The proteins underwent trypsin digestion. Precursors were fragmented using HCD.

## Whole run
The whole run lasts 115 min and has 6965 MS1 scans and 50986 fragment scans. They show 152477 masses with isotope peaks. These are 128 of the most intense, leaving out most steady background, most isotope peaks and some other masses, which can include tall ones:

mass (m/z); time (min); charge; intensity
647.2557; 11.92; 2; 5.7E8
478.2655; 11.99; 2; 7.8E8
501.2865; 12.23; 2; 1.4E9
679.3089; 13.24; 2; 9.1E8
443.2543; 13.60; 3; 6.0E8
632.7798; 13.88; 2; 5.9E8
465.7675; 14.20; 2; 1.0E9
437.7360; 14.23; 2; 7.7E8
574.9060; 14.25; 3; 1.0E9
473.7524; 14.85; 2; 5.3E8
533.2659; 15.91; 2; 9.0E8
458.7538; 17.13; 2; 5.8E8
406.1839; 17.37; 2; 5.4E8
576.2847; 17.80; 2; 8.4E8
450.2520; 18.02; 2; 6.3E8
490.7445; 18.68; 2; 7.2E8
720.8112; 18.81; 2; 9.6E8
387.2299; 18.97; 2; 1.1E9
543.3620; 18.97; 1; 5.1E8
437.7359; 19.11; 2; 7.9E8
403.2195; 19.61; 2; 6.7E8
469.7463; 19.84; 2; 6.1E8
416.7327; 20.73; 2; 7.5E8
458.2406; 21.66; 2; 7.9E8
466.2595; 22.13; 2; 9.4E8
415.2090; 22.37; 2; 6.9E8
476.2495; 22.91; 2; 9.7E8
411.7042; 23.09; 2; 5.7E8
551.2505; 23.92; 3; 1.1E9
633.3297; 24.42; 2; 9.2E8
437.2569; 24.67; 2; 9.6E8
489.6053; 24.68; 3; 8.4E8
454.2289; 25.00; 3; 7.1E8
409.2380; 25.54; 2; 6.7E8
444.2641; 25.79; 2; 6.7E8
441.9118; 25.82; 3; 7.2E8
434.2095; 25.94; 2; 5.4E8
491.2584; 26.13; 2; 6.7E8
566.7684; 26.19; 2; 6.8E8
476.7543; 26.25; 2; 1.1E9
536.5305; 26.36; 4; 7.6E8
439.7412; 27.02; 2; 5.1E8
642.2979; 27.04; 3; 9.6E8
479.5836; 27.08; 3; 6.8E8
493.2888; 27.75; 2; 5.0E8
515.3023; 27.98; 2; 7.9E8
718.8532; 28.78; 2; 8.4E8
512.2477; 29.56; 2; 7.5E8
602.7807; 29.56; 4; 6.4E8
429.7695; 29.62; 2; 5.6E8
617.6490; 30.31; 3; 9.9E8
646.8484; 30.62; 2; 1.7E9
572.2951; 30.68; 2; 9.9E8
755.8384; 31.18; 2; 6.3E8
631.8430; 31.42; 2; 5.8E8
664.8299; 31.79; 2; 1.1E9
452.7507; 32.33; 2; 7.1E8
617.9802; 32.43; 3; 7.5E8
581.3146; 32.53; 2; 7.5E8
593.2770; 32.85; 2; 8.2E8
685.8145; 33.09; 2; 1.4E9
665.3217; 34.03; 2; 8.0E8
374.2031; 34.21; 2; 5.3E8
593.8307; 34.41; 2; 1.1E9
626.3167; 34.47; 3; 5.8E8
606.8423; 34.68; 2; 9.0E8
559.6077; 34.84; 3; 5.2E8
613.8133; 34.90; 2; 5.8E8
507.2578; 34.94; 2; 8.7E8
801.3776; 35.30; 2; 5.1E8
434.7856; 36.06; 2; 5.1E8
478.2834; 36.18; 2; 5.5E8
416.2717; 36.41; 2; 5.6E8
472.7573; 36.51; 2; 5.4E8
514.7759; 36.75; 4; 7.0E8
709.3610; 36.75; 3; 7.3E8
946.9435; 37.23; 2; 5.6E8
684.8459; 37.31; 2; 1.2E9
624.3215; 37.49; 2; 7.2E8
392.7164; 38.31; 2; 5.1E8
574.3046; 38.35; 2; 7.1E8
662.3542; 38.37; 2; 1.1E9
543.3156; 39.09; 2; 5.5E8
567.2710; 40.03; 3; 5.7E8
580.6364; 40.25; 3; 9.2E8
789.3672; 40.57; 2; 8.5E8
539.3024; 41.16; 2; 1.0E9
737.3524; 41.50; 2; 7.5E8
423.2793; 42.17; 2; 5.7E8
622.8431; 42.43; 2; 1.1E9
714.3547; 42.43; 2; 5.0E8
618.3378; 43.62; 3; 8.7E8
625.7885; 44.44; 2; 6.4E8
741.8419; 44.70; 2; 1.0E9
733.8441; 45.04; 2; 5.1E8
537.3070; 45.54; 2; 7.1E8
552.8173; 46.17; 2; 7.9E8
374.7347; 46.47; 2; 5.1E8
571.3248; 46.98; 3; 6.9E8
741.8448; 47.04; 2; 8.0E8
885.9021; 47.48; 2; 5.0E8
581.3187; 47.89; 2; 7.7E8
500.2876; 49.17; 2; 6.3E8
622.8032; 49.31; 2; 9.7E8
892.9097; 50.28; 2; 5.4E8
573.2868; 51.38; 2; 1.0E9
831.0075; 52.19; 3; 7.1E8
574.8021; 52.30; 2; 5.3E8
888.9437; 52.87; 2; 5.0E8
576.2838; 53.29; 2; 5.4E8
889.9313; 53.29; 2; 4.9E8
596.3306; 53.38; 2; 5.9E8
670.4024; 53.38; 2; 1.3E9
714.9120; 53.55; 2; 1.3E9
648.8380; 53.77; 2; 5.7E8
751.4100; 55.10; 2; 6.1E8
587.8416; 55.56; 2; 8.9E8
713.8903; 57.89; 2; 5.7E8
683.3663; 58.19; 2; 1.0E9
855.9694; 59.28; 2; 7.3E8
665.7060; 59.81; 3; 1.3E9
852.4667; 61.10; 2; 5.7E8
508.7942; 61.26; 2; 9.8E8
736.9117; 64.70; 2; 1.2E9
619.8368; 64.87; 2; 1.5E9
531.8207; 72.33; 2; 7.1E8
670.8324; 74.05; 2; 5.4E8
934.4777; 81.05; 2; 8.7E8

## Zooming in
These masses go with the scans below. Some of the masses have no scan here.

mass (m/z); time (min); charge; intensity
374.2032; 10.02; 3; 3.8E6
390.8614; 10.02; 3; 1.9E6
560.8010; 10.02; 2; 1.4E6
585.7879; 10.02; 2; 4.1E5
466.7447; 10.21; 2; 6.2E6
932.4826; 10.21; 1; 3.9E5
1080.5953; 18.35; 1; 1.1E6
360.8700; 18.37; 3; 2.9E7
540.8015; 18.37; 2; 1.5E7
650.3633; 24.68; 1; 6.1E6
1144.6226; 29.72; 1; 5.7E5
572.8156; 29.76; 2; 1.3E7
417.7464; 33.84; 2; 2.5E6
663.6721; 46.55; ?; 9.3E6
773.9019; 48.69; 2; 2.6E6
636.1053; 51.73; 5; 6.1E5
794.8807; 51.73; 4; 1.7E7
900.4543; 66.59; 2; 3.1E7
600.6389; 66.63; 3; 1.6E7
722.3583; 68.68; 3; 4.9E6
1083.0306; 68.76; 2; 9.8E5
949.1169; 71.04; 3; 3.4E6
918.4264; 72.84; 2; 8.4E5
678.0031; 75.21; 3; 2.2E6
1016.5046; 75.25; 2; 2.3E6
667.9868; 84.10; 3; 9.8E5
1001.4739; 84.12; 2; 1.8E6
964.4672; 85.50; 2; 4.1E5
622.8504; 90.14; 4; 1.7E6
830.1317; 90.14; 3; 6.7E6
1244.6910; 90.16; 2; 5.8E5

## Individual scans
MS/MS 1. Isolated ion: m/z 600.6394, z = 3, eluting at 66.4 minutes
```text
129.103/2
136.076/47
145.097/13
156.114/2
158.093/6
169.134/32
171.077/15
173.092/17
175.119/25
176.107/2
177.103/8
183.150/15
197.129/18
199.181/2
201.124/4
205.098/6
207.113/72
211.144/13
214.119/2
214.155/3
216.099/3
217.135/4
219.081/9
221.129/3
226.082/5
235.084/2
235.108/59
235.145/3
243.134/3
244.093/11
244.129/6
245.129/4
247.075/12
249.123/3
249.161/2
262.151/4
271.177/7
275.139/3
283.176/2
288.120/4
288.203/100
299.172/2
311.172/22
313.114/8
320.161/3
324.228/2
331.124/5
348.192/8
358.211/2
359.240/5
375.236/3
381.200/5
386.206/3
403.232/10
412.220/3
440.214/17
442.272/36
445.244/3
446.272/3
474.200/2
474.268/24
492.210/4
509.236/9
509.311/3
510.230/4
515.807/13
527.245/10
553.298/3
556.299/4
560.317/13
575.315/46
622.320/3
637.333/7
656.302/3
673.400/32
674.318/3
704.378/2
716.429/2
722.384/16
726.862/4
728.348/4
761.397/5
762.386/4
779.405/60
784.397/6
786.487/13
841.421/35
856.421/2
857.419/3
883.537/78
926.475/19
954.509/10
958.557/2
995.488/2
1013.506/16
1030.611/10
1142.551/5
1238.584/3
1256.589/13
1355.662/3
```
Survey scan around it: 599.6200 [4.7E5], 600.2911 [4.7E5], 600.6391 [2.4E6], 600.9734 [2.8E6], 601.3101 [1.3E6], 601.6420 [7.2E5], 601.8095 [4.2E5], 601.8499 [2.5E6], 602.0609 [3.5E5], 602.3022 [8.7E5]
Likeliest peptide: AYLPVNESFGFTADLR - 99%
Fragment annotation:
136.08 immonium Y
145.10 internal-TA-CO
158.09 y1-NH3
169.13 internal-PV-CO
173.09 internal-TA
175.12 y1
177.10 internal-FG-CO
183.15 internal-LP-CO
197.13 internal-PV
205.10 internal-FG
207.11 a2
211.14 internal-LP
214.12 internal-VN
216.10 internal-NE-CO
221.13 internal-FT-CO
226.08 internal-NE-H2O
235.11 b2
244.09 internal-NE
249.12 internal-FT
271.18 y2-NH3
288.12 internal-TAD
288.20 y2
311.17 internal-PVN
313.11 internal-NES-H2O
320.16 internal-FTA
331.12 internal-NES
348.19 b3
381.20 y7-H2O^2
386.21 y3-NH3
403.23 y3
440.21 internal-PVNE
445.24 b4
474.27 y4
527.25 internal-PVNES
575.32 y5
674.32 internal-PVNESF
704.38 y6-H2O
722.38 y6
726.86 y13^2
761.40 y7-H2O
762.39 y7-NH3
779.41 y7
856.42 b8-H2O
926.48 y8
995.49 y9-H2O
1013.51 y9
1142.55 y10
1238.58 y11-H2O
1256.59 y11
1355.66 y12

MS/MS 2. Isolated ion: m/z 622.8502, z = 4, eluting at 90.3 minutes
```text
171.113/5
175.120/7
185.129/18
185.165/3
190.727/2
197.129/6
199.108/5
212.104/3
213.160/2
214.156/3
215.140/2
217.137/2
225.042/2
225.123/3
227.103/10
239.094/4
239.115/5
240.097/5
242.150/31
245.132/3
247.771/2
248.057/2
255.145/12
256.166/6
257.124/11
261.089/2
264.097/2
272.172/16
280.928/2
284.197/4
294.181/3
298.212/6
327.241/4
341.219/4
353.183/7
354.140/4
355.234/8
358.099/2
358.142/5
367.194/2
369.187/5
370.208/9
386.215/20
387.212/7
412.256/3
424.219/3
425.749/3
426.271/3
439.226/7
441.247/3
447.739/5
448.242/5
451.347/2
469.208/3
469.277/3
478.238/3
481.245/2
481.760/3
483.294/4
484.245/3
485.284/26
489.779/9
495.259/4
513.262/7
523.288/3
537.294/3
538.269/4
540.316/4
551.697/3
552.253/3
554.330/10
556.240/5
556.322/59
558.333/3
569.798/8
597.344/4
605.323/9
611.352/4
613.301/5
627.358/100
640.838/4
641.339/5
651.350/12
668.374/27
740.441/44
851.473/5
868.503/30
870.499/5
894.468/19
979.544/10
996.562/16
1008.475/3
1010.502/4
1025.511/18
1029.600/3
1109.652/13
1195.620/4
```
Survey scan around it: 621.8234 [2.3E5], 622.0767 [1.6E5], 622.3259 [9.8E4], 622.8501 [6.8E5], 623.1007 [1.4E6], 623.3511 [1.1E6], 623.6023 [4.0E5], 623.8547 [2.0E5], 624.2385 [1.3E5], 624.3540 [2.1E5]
Likeliest peptide: ALIQQNPEMLAAVLQQLAAVNPR - 99%
Fragment annotation:
171.11 internal-AV
175.12 y1
185.13 b2
185.17 internal-VL-CO
199.11 internal-PE-CO
212.10 internal-NP
213.16 internal-VL
214.16 internal-IQ-CO
217.14 internal-ML-CO
227.10 internal-PE
242.15 internal-IQ
245.13 internal-ML
255.15 y2-NH3
256.17 internal-LAA
257.12 internal-QQ
261.09 internal-EM
272.17 y2
284.20 internal-AVL
298.21 b3
341.22 internal-VLQ
355.23 internal-LIQ
358.14 internal-PEM
369.19 y3-NH3
370.21 internal-IQQ
386.22 y3
412.26 internal-AVLQ
426.27 b4
441.25 internal-QQLA
469.21 internal-QNPE
469.28 internal-VLQQ
483.29 internal-LIQQ
485.28 y4
554.33 b5
556.32 y5
613.30 internal-PEMLAA
627.36 y6
651.35 b6-NH3
668.37 b6
740.44 y7
851.47 y8-NH3
868.50 y8
894.47 b8
979.54 y9-NH3
996.56 y9
1008.48 b9-NH3
1025.51 b9
1109.65 y10

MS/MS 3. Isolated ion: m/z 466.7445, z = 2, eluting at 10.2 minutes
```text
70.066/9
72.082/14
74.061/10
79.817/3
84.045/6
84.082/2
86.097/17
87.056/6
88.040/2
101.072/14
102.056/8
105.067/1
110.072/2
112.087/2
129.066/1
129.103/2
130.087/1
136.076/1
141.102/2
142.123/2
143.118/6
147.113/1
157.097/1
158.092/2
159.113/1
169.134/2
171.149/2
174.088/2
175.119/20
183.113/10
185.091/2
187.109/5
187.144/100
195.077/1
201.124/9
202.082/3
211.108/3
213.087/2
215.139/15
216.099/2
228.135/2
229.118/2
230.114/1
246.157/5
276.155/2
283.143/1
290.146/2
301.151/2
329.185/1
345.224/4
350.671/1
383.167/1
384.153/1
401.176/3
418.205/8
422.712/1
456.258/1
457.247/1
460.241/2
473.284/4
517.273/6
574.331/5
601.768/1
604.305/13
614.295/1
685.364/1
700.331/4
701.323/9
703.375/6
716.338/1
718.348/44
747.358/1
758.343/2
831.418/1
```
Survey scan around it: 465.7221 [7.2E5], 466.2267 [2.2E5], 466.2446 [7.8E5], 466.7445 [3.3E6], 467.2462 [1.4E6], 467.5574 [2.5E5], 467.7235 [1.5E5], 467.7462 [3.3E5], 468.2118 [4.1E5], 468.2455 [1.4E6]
Likeliest peptide: TLNSVQDR - 99%
Fragment annotation:
72.08 immonium V
74.06 a1
84.05 immonium Q-NH3
86.10 immonium L/I
87.06 immonium N
88.04 immonium D
101.07 immonium Q
112.09 immonium R-NH3
158.09 y1-NH3
159.11 internal-SV-CO
174.09 internal-NS-CO
175.12 y1
187.11 internal-SV
187.14 a2
202.08 internal-NS
215.14 b2
228.14 internal-LN
283.14 internal-NSV-H2O
290.15 y2
301.15 internal-NSV
329.19 b3
350.67 y6-H2O^2
401.18 y3-NH3
418.21 y3
517.27 y4
604.31 y5
700.33 y6-H2O
701.32 y6-NH3
718.35 y6

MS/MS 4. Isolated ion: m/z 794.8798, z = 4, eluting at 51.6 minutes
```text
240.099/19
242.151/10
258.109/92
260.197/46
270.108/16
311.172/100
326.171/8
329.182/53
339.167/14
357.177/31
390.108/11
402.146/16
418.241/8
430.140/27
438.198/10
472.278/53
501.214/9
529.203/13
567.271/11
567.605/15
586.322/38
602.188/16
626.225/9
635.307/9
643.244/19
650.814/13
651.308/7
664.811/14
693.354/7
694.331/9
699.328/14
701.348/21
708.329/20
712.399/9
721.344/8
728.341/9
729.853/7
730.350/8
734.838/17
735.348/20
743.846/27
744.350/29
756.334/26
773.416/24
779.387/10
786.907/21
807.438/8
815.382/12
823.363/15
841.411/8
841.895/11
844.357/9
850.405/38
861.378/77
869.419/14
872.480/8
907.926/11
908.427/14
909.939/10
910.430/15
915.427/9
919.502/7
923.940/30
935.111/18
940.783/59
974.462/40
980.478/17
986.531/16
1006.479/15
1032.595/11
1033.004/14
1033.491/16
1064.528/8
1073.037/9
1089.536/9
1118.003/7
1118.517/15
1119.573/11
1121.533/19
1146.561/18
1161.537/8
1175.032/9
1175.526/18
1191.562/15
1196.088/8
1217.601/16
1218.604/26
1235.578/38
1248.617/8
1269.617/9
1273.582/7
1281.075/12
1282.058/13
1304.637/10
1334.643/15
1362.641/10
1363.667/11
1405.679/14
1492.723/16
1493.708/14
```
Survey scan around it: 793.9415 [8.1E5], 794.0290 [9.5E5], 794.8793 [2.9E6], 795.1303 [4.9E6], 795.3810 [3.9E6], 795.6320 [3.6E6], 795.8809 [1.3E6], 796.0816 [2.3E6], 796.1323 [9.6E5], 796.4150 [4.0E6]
Likeliest peptide: EAGVPDGC[Carbamidomethyl]VNIIHGQHSAVNFIC[Carbamidomethyl]DNPDIK - 99%
Fragment annotation:
240.10 b3-H2O
258.11 b3
260.20 y2
270.11 internal-PDG
326.17 internal-PDI
329.18 a4
339.17 b4-H2O
357.18 b4
390.11 internal-C[Carbamidomethyl]DN
430.14 internal-PDGC[Carbamidomethyl]
472.28 y4
586.32 y5
651.31 y17^3
694.33 y12-H2O^2
701.35 y6
815.38 y14^2
844.36 y7-NH3
861.38 y7
907.93 y16^2
908.43 y24^3
940.78 y25^3
974.46 y8
1033.00 y18^2
1089.54 y19^2
1121.53 y9
1146.56 y20^2
1196.09 y21^2
1235.58 y10
1304.64 y23^2
1334.64 y11
1362.64 b13
1405.68 y12
1492.72 y13

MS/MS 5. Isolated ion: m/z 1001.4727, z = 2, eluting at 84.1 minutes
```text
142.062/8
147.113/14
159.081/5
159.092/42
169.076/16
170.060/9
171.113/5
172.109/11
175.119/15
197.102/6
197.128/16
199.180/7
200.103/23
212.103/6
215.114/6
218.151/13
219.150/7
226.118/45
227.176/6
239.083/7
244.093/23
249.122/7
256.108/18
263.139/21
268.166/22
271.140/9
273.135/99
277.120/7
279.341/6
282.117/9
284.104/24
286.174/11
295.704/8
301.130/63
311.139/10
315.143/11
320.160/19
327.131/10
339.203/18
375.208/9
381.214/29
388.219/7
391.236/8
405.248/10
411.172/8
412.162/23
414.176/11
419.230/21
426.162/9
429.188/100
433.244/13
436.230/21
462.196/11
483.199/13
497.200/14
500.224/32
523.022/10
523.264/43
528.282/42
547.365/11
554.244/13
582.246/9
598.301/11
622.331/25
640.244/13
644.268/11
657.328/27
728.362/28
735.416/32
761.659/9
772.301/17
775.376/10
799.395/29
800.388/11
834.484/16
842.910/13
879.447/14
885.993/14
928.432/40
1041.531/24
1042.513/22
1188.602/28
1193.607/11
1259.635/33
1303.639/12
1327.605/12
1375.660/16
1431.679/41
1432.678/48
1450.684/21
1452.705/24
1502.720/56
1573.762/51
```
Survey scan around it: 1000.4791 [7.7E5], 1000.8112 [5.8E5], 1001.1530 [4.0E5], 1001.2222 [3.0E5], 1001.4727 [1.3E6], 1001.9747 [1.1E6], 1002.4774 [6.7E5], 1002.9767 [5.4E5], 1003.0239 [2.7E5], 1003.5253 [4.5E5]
Likeliest peptide: NWQAAGDAFLEAAEFYAK - 99%
Fragment annotation:
147.11 y1
159.09 immonium W
172.11 internal-QA-CO
200.10 internal-QA
218.15 y2
244.09 internal-AGD
249.12 internal-EF-CO
271.14 internal-QAA
273.14 a2
277.12 internal-EF
284.10 b2-NH3
301.13 b2
311.14 internal-FY
315.14 internal-WQ
381.21 y3
411.17 b3-H2O
412.16 b3-NH3
429.19 b3
483.20 b4-NH3
500.22 b4
528.28 y4
554.24 b5-NH3
657.33 y5
728.36 y6
799.40 y7
842.91 y16-NH3^2
928.43 y8
1041.53 y9
1188.60 y10
1259.64 y11
1327.61 b13-H2O
1431.68 y13
1432.68 y13 isotope
1502.72 y14
1573.76 y15

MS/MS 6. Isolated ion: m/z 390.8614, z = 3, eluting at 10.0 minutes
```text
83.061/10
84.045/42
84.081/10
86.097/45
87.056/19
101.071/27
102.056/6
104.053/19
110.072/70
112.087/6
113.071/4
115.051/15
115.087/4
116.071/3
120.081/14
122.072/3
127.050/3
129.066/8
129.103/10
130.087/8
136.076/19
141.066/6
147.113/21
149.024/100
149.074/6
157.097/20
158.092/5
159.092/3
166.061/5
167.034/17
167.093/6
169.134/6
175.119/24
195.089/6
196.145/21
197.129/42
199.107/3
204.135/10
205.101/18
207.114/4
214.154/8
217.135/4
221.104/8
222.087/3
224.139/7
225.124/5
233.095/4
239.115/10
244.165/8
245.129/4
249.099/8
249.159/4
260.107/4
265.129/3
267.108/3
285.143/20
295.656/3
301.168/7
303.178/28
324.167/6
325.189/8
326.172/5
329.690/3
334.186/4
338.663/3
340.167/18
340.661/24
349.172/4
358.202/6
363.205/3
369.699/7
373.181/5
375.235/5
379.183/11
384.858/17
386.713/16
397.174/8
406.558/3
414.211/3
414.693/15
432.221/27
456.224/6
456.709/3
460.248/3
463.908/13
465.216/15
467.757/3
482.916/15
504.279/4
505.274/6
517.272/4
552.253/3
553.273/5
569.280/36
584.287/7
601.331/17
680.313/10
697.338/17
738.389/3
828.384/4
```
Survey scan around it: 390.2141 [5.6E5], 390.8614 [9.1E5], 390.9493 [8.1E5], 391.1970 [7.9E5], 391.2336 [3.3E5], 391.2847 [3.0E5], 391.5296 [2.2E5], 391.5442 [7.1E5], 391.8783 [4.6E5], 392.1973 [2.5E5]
Likeliest peptide: QLTMQHEQR - 99%
Fragment annotation:
84.05 immonium E-H2O
86.10 immonium L/I
101.07 a1
102.06 immonium E
104.05 immonium M
110.07 immonium H
112.09 immonium R-NH3
158.09 y1-NH3
175.12 y1
205.10 internal-TM-CO
214.15 a2
224.14 b2-H2O
225.12 b2-NH3
233.10 internal-TM
249.10 internal-HE-H2O
260.11 internal-MQ
267.11 internal-HE
285.14 y4^2
303.18 y2
325.19 b3-H2O
326.17 b3-NH3
340.17 y5-H2O^2
340.66 y5-NH3^2
349.17 y5^2
384.86 precursor-H2O^3
414.21 y3-H2O
414.69 y6^2
432.22 y3
456.22 b4-H2O
456.71 y7-NH3^2
465.22 y7^2
552.25 y4-NH3
569.28 y4
584.29 b5-H2O
680.31 y5-NH3
697.34 y5
828.38 y6
Likely interfering peptide: THPVHPELSR/3 at m/z 391.54, with b2 239.12, y3 375.24, y4 504.28, y5 601.33, y6 738.39

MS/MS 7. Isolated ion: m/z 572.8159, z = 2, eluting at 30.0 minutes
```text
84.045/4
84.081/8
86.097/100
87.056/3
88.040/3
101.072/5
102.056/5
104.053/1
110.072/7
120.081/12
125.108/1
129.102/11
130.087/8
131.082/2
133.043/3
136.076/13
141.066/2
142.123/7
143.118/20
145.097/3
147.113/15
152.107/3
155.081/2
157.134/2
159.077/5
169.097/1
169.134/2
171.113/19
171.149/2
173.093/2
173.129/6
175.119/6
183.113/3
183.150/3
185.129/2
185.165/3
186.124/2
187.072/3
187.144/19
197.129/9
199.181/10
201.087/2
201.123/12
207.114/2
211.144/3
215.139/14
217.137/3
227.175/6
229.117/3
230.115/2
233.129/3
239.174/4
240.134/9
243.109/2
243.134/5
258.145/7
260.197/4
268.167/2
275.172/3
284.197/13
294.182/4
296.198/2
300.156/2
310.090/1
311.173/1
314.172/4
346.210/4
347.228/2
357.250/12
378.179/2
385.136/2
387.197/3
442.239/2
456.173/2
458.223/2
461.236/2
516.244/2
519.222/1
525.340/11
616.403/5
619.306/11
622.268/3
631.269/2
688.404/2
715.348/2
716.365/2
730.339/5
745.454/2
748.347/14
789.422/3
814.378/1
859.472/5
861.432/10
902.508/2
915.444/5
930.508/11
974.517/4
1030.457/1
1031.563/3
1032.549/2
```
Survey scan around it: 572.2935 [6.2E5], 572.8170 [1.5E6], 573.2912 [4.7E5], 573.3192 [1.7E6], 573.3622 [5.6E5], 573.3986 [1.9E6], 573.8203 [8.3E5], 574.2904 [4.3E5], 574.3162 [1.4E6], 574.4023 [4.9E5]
Likeliest peptide: GILLEGTDAQK - 99%
Fragment annotation:
84.05 immonium E-H2O
84.08 immonium K-NH3
86.10 immonium L/I
88.04 immonium D
101.07 immonium Q
102.06 immonium E
129.10 y1-H2O
130.09 y1-NH3
143.12 a2
147.11 y1
171.11 b2
258.15 y2-NH3
275.17 y2
284.20 b3
300.16 internal-LEG
346.21 y3
461.24 y4
619.31 y6
730.34 y7-H2O
748.35 y7
861.43 y8
974.52 y9
Likely interfering peptide: LTAGNYPAPLK/2 at m/z 572.82, with b2 215.14, y2 260.20, y3 357.25, y5 525.34, y6 688.40, y8 859.47, y9 930.51

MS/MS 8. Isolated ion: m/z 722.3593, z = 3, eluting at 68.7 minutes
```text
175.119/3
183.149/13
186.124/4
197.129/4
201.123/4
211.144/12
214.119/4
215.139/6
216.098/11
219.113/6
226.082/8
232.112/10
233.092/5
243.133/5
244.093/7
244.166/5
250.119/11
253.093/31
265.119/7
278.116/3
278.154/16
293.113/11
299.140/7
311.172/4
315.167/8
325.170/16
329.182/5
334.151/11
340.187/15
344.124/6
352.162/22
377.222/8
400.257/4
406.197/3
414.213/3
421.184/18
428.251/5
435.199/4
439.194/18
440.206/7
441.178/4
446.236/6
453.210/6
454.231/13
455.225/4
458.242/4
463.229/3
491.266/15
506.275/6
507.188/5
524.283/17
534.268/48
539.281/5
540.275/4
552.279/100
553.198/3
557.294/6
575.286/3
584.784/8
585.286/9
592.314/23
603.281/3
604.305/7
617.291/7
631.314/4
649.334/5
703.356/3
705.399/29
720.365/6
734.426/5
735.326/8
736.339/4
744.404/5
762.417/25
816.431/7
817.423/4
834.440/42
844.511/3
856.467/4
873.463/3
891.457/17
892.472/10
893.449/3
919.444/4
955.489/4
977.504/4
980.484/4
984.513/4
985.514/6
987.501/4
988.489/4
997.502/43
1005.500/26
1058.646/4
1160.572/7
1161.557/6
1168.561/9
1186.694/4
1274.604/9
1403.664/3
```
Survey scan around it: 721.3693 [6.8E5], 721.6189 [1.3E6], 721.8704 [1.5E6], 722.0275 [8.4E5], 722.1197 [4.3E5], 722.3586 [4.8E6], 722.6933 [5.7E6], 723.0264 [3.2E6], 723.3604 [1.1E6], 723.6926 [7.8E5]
Likeliest peptide: HDVSLPLENYYELTNVMK - 99%
Fragment annotation:
183.15 internal-LP-CO
186.12 internal-NV-CO
197.13 internal-LT-H2O
201.12 internal-SL
211.14 internal-LP
214.12 internal-NV
215.14 internal-LT
216.10 internal-TN
226.08 internal-EN-H2O
243.13 internal-LE
244.09 internal-EN
250.12 internal-NY-CO
253.09 b2
265.12 internal-YE-CO
278.12 internal-NY
278.15 y2
293.11 internal-YE
311.17 internal-LTN-H2O
315.17 internal-TNV
325.17 b6^2
329.18 internal-LTN
334.15 b3-H2O
340.19 internal-PLE
352.16 b3
377.22 y3
406.20 internal-YEL
421.18 b4-H2O
428.25 internal-LTNV
439.19 b4
441.18 internal-NYY
446.24 b8^2
454.23 internal-PLEN
491.27 y4
524.28 a5
534.27 b5-H2O
552.28 b5
575.29 y5-NH3
584.78 b10^2
585.29 b10^2 isotope
592.31 y5
617.29 internal-PLENY
631.31 b6-H2O
649.33 b6
705.40 y6
744.40 b7-H2O
762.42 b7
816.43 y7-H2O
817.42 y7-NH3
834.44 y7
891.46 b8
977.50 a9
980.48 y8-NH3
987.50 b9-H2O
997.50 y8
1005.50 b9
1160.57 y9
1168.56 b10
1274.60 y10
1403.66 y11

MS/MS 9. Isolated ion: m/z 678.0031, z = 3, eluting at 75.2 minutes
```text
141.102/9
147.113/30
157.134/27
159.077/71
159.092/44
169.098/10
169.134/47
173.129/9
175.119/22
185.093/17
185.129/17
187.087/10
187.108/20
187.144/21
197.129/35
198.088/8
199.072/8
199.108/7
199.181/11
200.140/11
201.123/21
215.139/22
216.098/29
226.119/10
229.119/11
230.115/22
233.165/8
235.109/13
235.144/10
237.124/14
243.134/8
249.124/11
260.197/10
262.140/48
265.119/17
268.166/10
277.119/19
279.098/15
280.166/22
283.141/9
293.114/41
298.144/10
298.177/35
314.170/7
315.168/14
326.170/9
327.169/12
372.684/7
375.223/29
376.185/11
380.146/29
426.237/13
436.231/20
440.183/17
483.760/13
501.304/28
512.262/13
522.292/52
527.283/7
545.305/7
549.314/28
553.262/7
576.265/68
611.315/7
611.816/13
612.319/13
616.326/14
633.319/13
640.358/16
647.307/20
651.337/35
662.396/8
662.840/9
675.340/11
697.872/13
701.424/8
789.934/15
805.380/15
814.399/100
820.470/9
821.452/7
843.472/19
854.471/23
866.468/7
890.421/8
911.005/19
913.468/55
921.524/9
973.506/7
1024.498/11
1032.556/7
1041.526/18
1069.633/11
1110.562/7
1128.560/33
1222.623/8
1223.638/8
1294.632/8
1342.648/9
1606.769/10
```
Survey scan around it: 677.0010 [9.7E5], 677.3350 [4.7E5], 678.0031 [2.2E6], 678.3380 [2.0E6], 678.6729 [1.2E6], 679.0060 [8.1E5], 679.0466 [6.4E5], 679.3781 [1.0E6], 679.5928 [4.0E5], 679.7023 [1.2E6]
Likeliest peptide: SAAPVTYDVSQVYEFLDK - 99%
Fragment annotation:
147.11 y1
159.08 b2
230.12 b3
262.14 y2
268.17 internal-APV
280.17 internal-PVT-H2O
298.18 internal-PVT
315.17 internal-VSQ
326.17 y5^2
327.17 b4
375.22 y3
376.19 internal-FLD
380.15 internal-TYD
426.24 b5
440.18 internal-YEF
512.26 y8-H2O^2
522.29 y4
527.28 b6
576.27 internal-PVTYD
633.32 y5-H2O
651.34 y5
675.34 internal-PVTYDV
805.38 b8
814.40 y6
913.47 y7
1024.50 y8-NH3
1041.53 y8
1128.56 y9
1342.65 y11
1606.77 y13

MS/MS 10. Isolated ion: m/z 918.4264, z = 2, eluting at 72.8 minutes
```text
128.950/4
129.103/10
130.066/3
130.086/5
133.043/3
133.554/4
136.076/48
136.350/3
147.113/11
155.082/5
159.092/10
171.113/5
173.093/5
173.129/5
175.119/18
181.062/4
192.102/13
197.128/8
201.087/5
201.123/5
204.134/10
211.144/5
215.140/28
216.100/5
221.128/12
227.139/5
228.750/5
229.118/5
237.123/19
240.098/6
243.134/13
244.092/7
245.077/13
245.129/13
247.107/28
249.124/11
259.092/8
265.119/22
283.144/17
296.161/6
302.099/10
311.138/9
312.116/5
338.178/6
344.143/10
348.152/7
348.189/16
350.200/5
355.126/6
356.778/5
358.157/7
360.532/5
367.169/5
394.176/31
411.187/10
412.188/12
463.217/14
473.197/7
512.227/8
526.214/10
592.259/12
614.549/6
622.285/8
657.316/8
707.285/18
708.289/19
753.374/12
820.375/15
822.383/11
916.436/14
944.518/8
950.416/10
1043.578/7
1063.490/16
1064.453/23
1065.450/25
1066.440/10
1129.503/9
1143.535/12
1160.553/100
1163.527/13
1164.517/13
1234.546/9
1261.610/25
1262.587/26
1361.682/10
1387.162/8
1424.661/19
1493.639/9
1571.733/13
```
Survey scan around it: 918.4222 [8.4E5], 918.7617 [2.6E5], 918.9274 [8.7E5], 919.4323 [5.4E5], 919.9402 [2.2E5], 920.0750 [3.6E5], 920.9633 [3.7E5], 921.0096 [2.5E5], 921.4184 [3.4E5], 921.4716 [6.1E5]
Likeliest peptide: YTFYTPFYWQTYR - 99%
Fragment annotation:
136.08 immonium Y
159.09 immonium W
175.12 y1
237.12 a2
247.11 b2-H2O
265.12 b2
338.18 y2
394.18 b3-H2O
412.19 b3
753.37 y5
916.44 y6
1063.49 y7
1143.54 y8-NH3
1160.55 y8
1261.61 y9
1424.66 y10
1571.73 y11

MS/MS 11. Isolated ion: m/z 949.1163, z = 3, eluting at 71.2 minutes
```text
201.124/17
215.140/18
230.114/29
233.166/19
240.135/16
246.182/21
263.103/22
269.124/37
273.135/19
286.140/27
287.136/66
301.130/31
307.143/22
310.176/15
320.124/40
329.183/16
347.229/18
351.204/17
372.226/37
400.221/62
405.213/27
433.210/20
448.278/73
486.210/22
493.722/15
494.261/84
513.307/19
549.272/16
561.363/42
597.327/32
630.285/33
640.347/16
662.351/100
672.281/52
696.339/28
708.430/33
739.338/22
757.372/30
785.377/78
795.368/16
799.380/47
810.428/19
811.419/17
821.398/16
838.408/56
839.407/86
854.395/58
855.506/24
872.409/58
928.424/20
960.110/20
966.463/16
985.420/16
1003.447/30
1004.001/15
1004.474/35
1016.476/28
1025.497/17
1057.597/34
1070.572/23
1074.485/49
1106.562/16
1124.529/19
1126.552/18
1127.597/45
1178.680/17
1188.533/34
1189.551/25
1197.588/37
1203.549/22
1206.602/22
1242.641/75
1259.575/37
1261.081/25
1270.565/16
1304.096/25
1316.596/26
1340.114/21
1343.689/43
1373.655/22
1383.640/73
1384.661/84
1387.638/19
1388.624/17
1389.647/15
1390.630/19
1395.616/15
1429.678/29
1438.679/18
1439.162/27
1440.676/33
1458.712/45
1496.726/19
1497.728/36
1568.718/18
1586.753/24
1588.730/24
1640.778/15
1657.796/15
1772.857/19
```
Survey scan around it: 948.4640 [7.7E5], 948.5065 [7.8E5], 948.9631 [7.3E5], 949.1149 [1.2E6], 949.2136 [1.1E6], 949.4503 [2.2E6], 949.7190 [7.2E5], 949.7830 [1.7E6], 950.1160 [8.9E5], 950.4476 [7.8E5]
Likeliest peptide: HYGAGWLSMANAGADTN[Deamidated]GSQFFITTVK - 98%
Fragment annotation:
246.18 y2
273.14 a2
301.13 b2
347.23 y3
448.28 y4
486.21 b5
561.36 y5
630.29 b12^2
672.28 b6
708.43 y6
785.38 b7
854.40 b8-H2O
855.51 y7
872.41 b8
1003.45 b9
1074.49 b10
1127.60 y10
1188.53 b11
1242.64 y11
1259.58 b12
1316.60 b13
1343.69 y12
1387.64 b14
1458.71 y13
1586.75 y15
1640.78 y16-NH3
1657.80 y16

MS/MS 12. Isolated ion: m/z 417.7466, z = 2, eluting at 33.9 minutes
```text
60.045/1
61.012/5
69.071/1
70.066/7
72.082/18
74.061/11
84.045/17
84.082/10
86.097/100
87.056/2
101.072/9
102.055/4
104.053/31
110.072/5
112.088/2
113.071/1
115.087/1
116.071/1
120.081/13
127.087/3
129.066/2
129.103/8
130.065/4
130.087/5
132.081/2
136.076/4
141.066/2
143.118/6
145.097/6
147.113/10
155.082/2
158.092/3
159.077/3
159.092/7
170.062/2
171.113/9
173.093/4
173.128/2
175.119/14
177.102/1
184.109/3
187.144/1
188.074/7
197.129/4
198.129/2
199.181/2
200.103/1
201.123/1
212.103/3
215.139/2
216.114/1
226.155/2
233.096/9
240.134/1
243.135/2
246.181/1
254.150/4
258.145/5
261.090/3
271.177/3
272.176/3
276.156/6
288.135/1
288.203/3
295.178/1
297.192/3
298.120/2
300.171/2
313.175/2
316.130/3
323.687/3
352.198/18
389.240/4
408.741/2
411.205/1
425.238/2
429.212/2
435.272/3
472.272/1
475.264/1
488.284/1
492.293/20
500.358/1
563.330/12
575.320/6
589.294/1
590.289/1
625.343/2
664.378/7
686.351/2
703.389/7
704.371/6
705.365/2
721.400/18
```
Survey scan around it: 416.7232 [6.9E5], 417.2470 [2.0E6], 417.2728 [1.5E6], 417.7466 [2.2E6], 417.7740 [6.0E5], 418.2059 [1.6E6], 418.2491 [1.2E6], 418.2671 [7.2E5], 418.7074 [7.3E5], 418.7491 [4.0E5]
Likeliest peptide: LGTAGFLR - 99%
Fragment annotation:
74.06 immonium T
86.10 immonium L/I
101.07 internal-AG-CO
112.09 immonium R-NH3
120.08 immonium F
129.07 internal-AG
141.07 internal-GT-H2O
143.12 a2
145.10 internal-TA-CO
155.08 internal-TA-H2O
158.09 y1-NH3
159.08 internal-GT
171.11 b2
173.09 internal-TA
175.12 y1
254.15 b3-H2O
271.18 y2-NH3
288.20 y2
323.69 y6-H2O^2
352.20 y7-H2O^2
408.74 precursor-H2O^2
435.27 y3
475.26 y4-NH3
492.29 y4
563.33 y5
664.38 y6
703.39 y7-H2O
704.37 y7-NH3
721.40 y7

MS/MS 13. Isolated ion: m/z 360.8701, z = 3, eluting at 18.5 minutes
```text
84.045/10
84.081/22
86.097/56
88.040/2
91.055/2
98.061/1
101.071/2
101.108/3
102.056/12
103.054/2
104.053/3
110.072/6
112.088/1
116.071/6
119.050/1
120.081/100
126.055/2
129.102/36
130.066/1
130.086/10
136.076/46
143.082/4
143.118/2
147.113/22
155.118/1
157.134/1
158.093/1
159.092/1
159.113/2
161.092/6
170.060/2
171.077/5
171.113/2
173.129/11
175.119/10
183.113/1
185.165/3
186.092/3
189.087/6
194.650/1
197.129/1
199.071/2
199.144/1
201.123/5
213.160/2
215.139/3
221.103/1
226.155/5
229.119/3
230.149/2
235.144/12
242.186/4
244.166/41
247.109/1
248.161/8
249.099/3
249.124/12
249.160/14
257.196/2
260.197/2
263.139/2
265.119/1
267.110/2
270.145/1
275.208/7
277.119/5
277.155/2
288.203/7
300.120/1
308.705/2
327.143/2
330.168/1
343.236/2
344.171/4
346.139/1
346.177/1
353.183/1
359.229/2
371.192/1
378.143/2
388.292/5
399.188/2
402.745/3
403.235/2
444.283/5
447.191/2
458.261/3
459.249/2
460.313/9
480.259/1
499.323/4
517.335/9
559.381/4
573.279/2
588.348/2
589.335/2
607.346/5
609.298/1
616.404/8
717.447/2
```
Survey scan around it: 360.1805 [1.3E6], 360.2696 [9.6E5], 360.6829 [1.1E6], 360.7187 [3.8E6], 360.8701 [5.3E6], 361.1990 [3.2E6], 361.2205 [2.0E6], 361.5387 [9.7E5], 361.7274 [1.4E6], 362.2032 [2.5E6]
Likeliest peptide: FESTVELKK - 99%
Fragment annotation:
84.05 immonium E-H2O
84.08 immonium K-NH3
86.10 immonium L/I
101.11 immonium K
102.06 immonium E
120.08 immonium F
129.10 y1-H2O
130.09 y1-NH3
147.11 y1
194.65 y3^2
249.12 a2
257.20 y2-H2O
275.21 y2
277.12 b2
308.71 y5^2
330.17 internal-TVE
346.14 b3-H2O
359.23 y6^2
388.29 y3
402.75 y7^2
447.19 b4-H2O
458.26 y8-H2O^2
499.32 y4-H2O
517.34 y4
616.40 y5
717.45 y6

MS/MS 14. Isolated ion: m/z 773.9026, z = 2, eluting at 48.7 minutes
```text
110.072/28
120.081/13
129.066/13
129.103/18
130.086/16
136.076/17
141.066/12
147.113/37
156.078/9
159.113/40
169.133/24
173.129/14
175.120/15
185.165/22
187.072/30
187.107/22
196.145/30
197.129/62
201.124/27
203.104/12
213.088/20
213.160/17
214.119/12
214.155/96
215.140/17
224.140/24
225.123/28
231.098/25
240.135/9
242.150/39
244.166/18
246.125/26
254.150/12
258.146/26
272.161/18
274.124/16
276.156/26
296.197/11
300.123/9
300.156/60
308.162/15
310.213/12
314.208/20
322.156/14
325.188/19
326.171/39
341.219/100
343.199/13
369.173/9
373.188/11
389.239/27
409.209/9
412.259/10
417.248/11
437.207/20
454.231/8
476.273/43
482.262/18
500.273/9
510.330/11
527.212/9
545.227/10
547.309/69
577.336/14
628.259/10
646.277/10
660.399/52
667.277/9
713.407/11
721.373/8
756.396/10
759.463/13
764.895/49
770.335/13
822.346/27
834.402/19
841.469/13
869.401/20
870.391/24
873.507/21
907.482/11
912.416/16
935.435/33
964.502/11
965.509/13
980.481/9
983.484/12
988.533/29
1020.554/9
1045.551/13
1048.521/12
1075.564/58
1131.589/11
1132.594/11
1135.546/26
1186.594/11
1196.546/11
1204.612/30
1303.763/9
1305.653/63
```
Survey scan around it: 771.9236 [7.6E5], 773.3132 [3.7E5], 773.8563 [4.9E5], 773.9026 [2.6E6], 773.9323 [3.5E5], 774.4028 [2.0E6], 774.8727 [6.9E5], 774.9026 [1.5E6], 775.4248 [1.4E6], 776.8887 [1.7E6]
Likeliest peptide: QLTESDNVIASLEK - 99%
Fragment annotation:
129.10 y1-H2O
130.09 y1-NH3
147.11 y1
173.13 internal-SL-CO
185.17 internal-VI-CO
197.13 internal-LT-H2O
201.12 internal-SL
203.10 internal-TE-CO
213.09 internal-TE-H2O
213.16 internal-VI
214.12 internal-NV
214.16 a2
215.14 internal-LT
224.14 b2-H2O
225.12 b2-NH3
231.10 internal-TE
242.15 b2
254.15 internal-IAS-H2O
258.15 y2-H2O
272.16 internal-IAS
276.16 y2
325.19 b3-H2O
326.17 b3-NH3
343.20 b3
389.24 y3
454.23 b4-H2O
476.27 y4
547.31 y5
660.40 y6
759.46 y7
764.90 precursor-H2O^2
770.34 b7-H2O
869.40 b8-H2O
870.39 b8-NH3
873.51 y8
988.53 y9
1075.56 y10
1186.59 y11-H2O
1204.61 y11
1305.65 y12

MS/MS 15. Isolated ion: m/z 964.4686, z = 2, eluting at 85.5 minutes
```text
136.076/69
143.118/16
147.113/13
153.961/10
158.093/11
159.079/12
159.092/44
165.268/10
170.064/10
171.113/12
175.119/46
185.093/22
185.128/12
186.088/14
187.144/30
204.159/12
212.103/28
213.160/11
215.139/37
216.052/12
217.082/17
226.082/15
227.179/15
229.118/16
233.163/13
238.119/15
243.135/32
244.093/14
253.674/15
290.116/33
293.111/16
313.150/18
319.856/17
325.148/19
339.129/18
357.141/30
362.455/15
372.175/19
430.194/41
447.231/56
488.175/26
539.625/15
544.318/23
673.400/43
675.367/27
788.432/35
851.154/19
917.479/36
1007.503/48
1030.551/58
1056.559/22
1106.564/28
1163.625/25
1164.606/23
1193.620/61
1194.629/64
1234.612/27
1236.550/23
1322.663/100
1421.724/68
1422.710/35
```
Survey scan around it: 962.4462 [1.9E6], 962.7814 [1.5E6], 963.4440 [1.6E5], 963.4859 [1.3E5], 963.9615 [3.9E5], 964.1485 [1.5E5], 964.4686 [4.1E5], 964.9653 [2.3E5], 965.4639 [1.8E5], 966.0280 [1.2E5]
Likeliest peptide: SETGMVEYLEDIIGTNR selected as M+1 - 99%
Fragment annotation:
136.08 immonium Y
158.09 y1-NH3
175.12 y1
217.08 b2
290.12 internal-TGM
357.14 b4-H2O
447.23 y4
488.18 b5-H2O
673.40 y6
788.43 y7
917.48 y8
1030.55 y9
1193.62 y10
1194.63 y10 isotope
1322.66 y11
1421.72 y12

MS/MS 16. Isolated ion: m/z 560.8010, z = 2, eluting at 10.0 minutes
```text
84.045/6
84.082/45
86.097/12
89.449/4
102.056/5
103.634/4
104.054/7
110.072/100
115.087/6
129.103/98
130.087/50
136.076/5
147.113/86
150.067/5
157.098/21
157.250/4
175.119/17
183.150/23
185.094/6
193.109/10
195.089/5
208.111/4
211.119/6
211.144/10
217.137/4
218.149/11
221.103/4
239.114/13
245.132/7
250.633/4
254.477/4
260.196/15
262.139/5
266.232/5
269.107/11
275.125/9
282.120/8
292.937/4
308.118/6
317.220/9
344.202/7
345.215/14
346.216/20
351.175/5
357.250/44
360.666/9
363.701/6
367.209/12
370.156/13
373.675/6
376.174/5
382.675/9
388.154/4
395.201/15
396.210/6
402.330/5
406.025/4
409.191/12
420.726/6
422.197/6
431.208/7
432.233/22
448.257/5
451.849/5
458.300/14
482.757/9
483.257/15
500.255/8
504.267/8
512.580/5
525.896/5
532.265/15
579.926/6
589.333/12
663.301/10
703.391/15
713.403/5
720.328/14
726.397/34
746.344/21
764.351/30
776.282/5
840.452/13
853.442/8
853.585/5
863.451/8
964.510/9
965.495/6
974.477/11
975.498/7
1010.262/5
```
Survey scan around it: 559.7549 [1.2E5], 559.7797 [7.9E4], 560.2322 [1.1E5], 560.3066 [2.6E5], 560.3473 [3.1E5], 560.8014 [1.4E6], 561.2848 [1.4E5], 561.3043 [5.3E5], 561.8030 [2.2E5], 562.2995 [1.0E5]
Likeliest peptide: GVTHHMTPLK - 99%
Fragment annotation:
84.08 immonium K-NH3
86.10 immonium L/I
104.05 immonium M
110.07 immonium H
129.10 a2
130.09 y1-NH3
147.11 y1
157.10 b2
183.15 internal-PL-CO
211.12 internal-TH-CO
211.14 internal-PL
221.10 internal-TH-H2O
239.11 internal-TH
260.20 y2
269.11 internal-HM
275.13 internal-HH
357.25 y3
363.70 y6^2
367.21 a4
370.16 internal-HMT
373.68 b7-H2O^2
376.17 internal-THH
382.68 b7^2
395.20 b4
422.20 b8-H2O^2
431.21 b8^2
432.23 y7^2
458.30 y4
482.76 y8^2
504.27 a5
532.27 b5
589.33 y5
663.30 b6
726.40 y6
746.34 b7-H2O
764.35 b7
863.45 y7
964.51 y8
974.48 b9

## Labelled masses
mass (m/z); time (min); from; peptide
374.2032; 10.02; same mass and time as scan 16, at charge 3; GVTHHMTPLK
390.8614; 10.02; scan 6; QLTMQHEQR
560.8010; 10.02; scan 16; GVTHHMTPLK
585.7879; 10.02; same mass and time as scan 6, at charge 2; QLTMQHEQR
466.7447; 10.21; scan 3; TLNSVQDR
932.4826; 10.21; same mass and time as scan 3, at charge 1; TLNSVQDR
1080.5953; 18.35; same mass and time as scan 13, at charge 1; FESTVELKK
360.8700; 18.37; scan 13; FESTVELKK
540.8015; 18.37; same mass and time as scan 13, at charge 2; FESTVELKK
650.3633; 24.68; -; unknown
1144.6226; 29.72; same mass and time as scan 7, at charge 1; GILLEGTDAQK
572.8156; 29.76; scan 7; GILLEGTDAQK
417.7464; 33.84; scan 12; LGTAGFLR
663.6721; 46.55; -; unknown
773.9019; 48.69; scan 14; QLTESDNVIASLEK
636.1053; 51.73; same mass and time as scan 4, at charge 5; EAGVPDGC[Carbamidomethyl]VNIIHGQHSAVNFIC[Carbamidomethyl]DNPDIK
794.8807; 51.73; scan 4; EAGVPDGC[Carbamidomethyl]VNIIHGQHSAVNFIC[Carbamidomethyl]DNPDIK
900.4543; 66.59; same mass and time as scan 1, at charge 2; AYLPVNESFGFTADLR
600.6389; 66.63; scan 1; AYLPVNESFGFTADLR
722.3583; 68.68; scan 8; HDVSLPLENYYELTNVMK
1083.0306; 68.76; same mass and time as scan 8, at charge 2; HDVSLPLENYYELTNVMK
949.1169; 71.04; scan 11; HYGAGWLSMANAGADTN[Deamidated]GSQFFITTVK
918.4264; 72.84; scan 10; YTFYTPFYWQTYR
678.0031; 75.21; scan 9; SAAPVTYDVSQVYEFLDK
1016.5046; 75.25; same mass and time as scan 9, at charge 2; SAAPVTYDVSQVYEFLDK
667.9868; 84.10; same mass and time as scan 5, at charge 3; NWQAAGDAFLEAAEFYAK
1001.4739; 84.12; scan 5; NWQAAGDAFLEAAEFYAK
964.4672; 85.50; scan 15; SETGMVEYLEDIIGTNR selected as M+1
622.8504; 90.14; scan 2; ALIQQNPEMLAAVLQQLAAVNPR
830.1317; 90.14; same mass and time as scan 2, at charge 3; ALIQQNPEMLAAVLQQLAAVNPR
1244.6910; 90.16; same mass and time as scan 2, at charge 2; ALIQQNPEMLAAVLQQLAAVNPR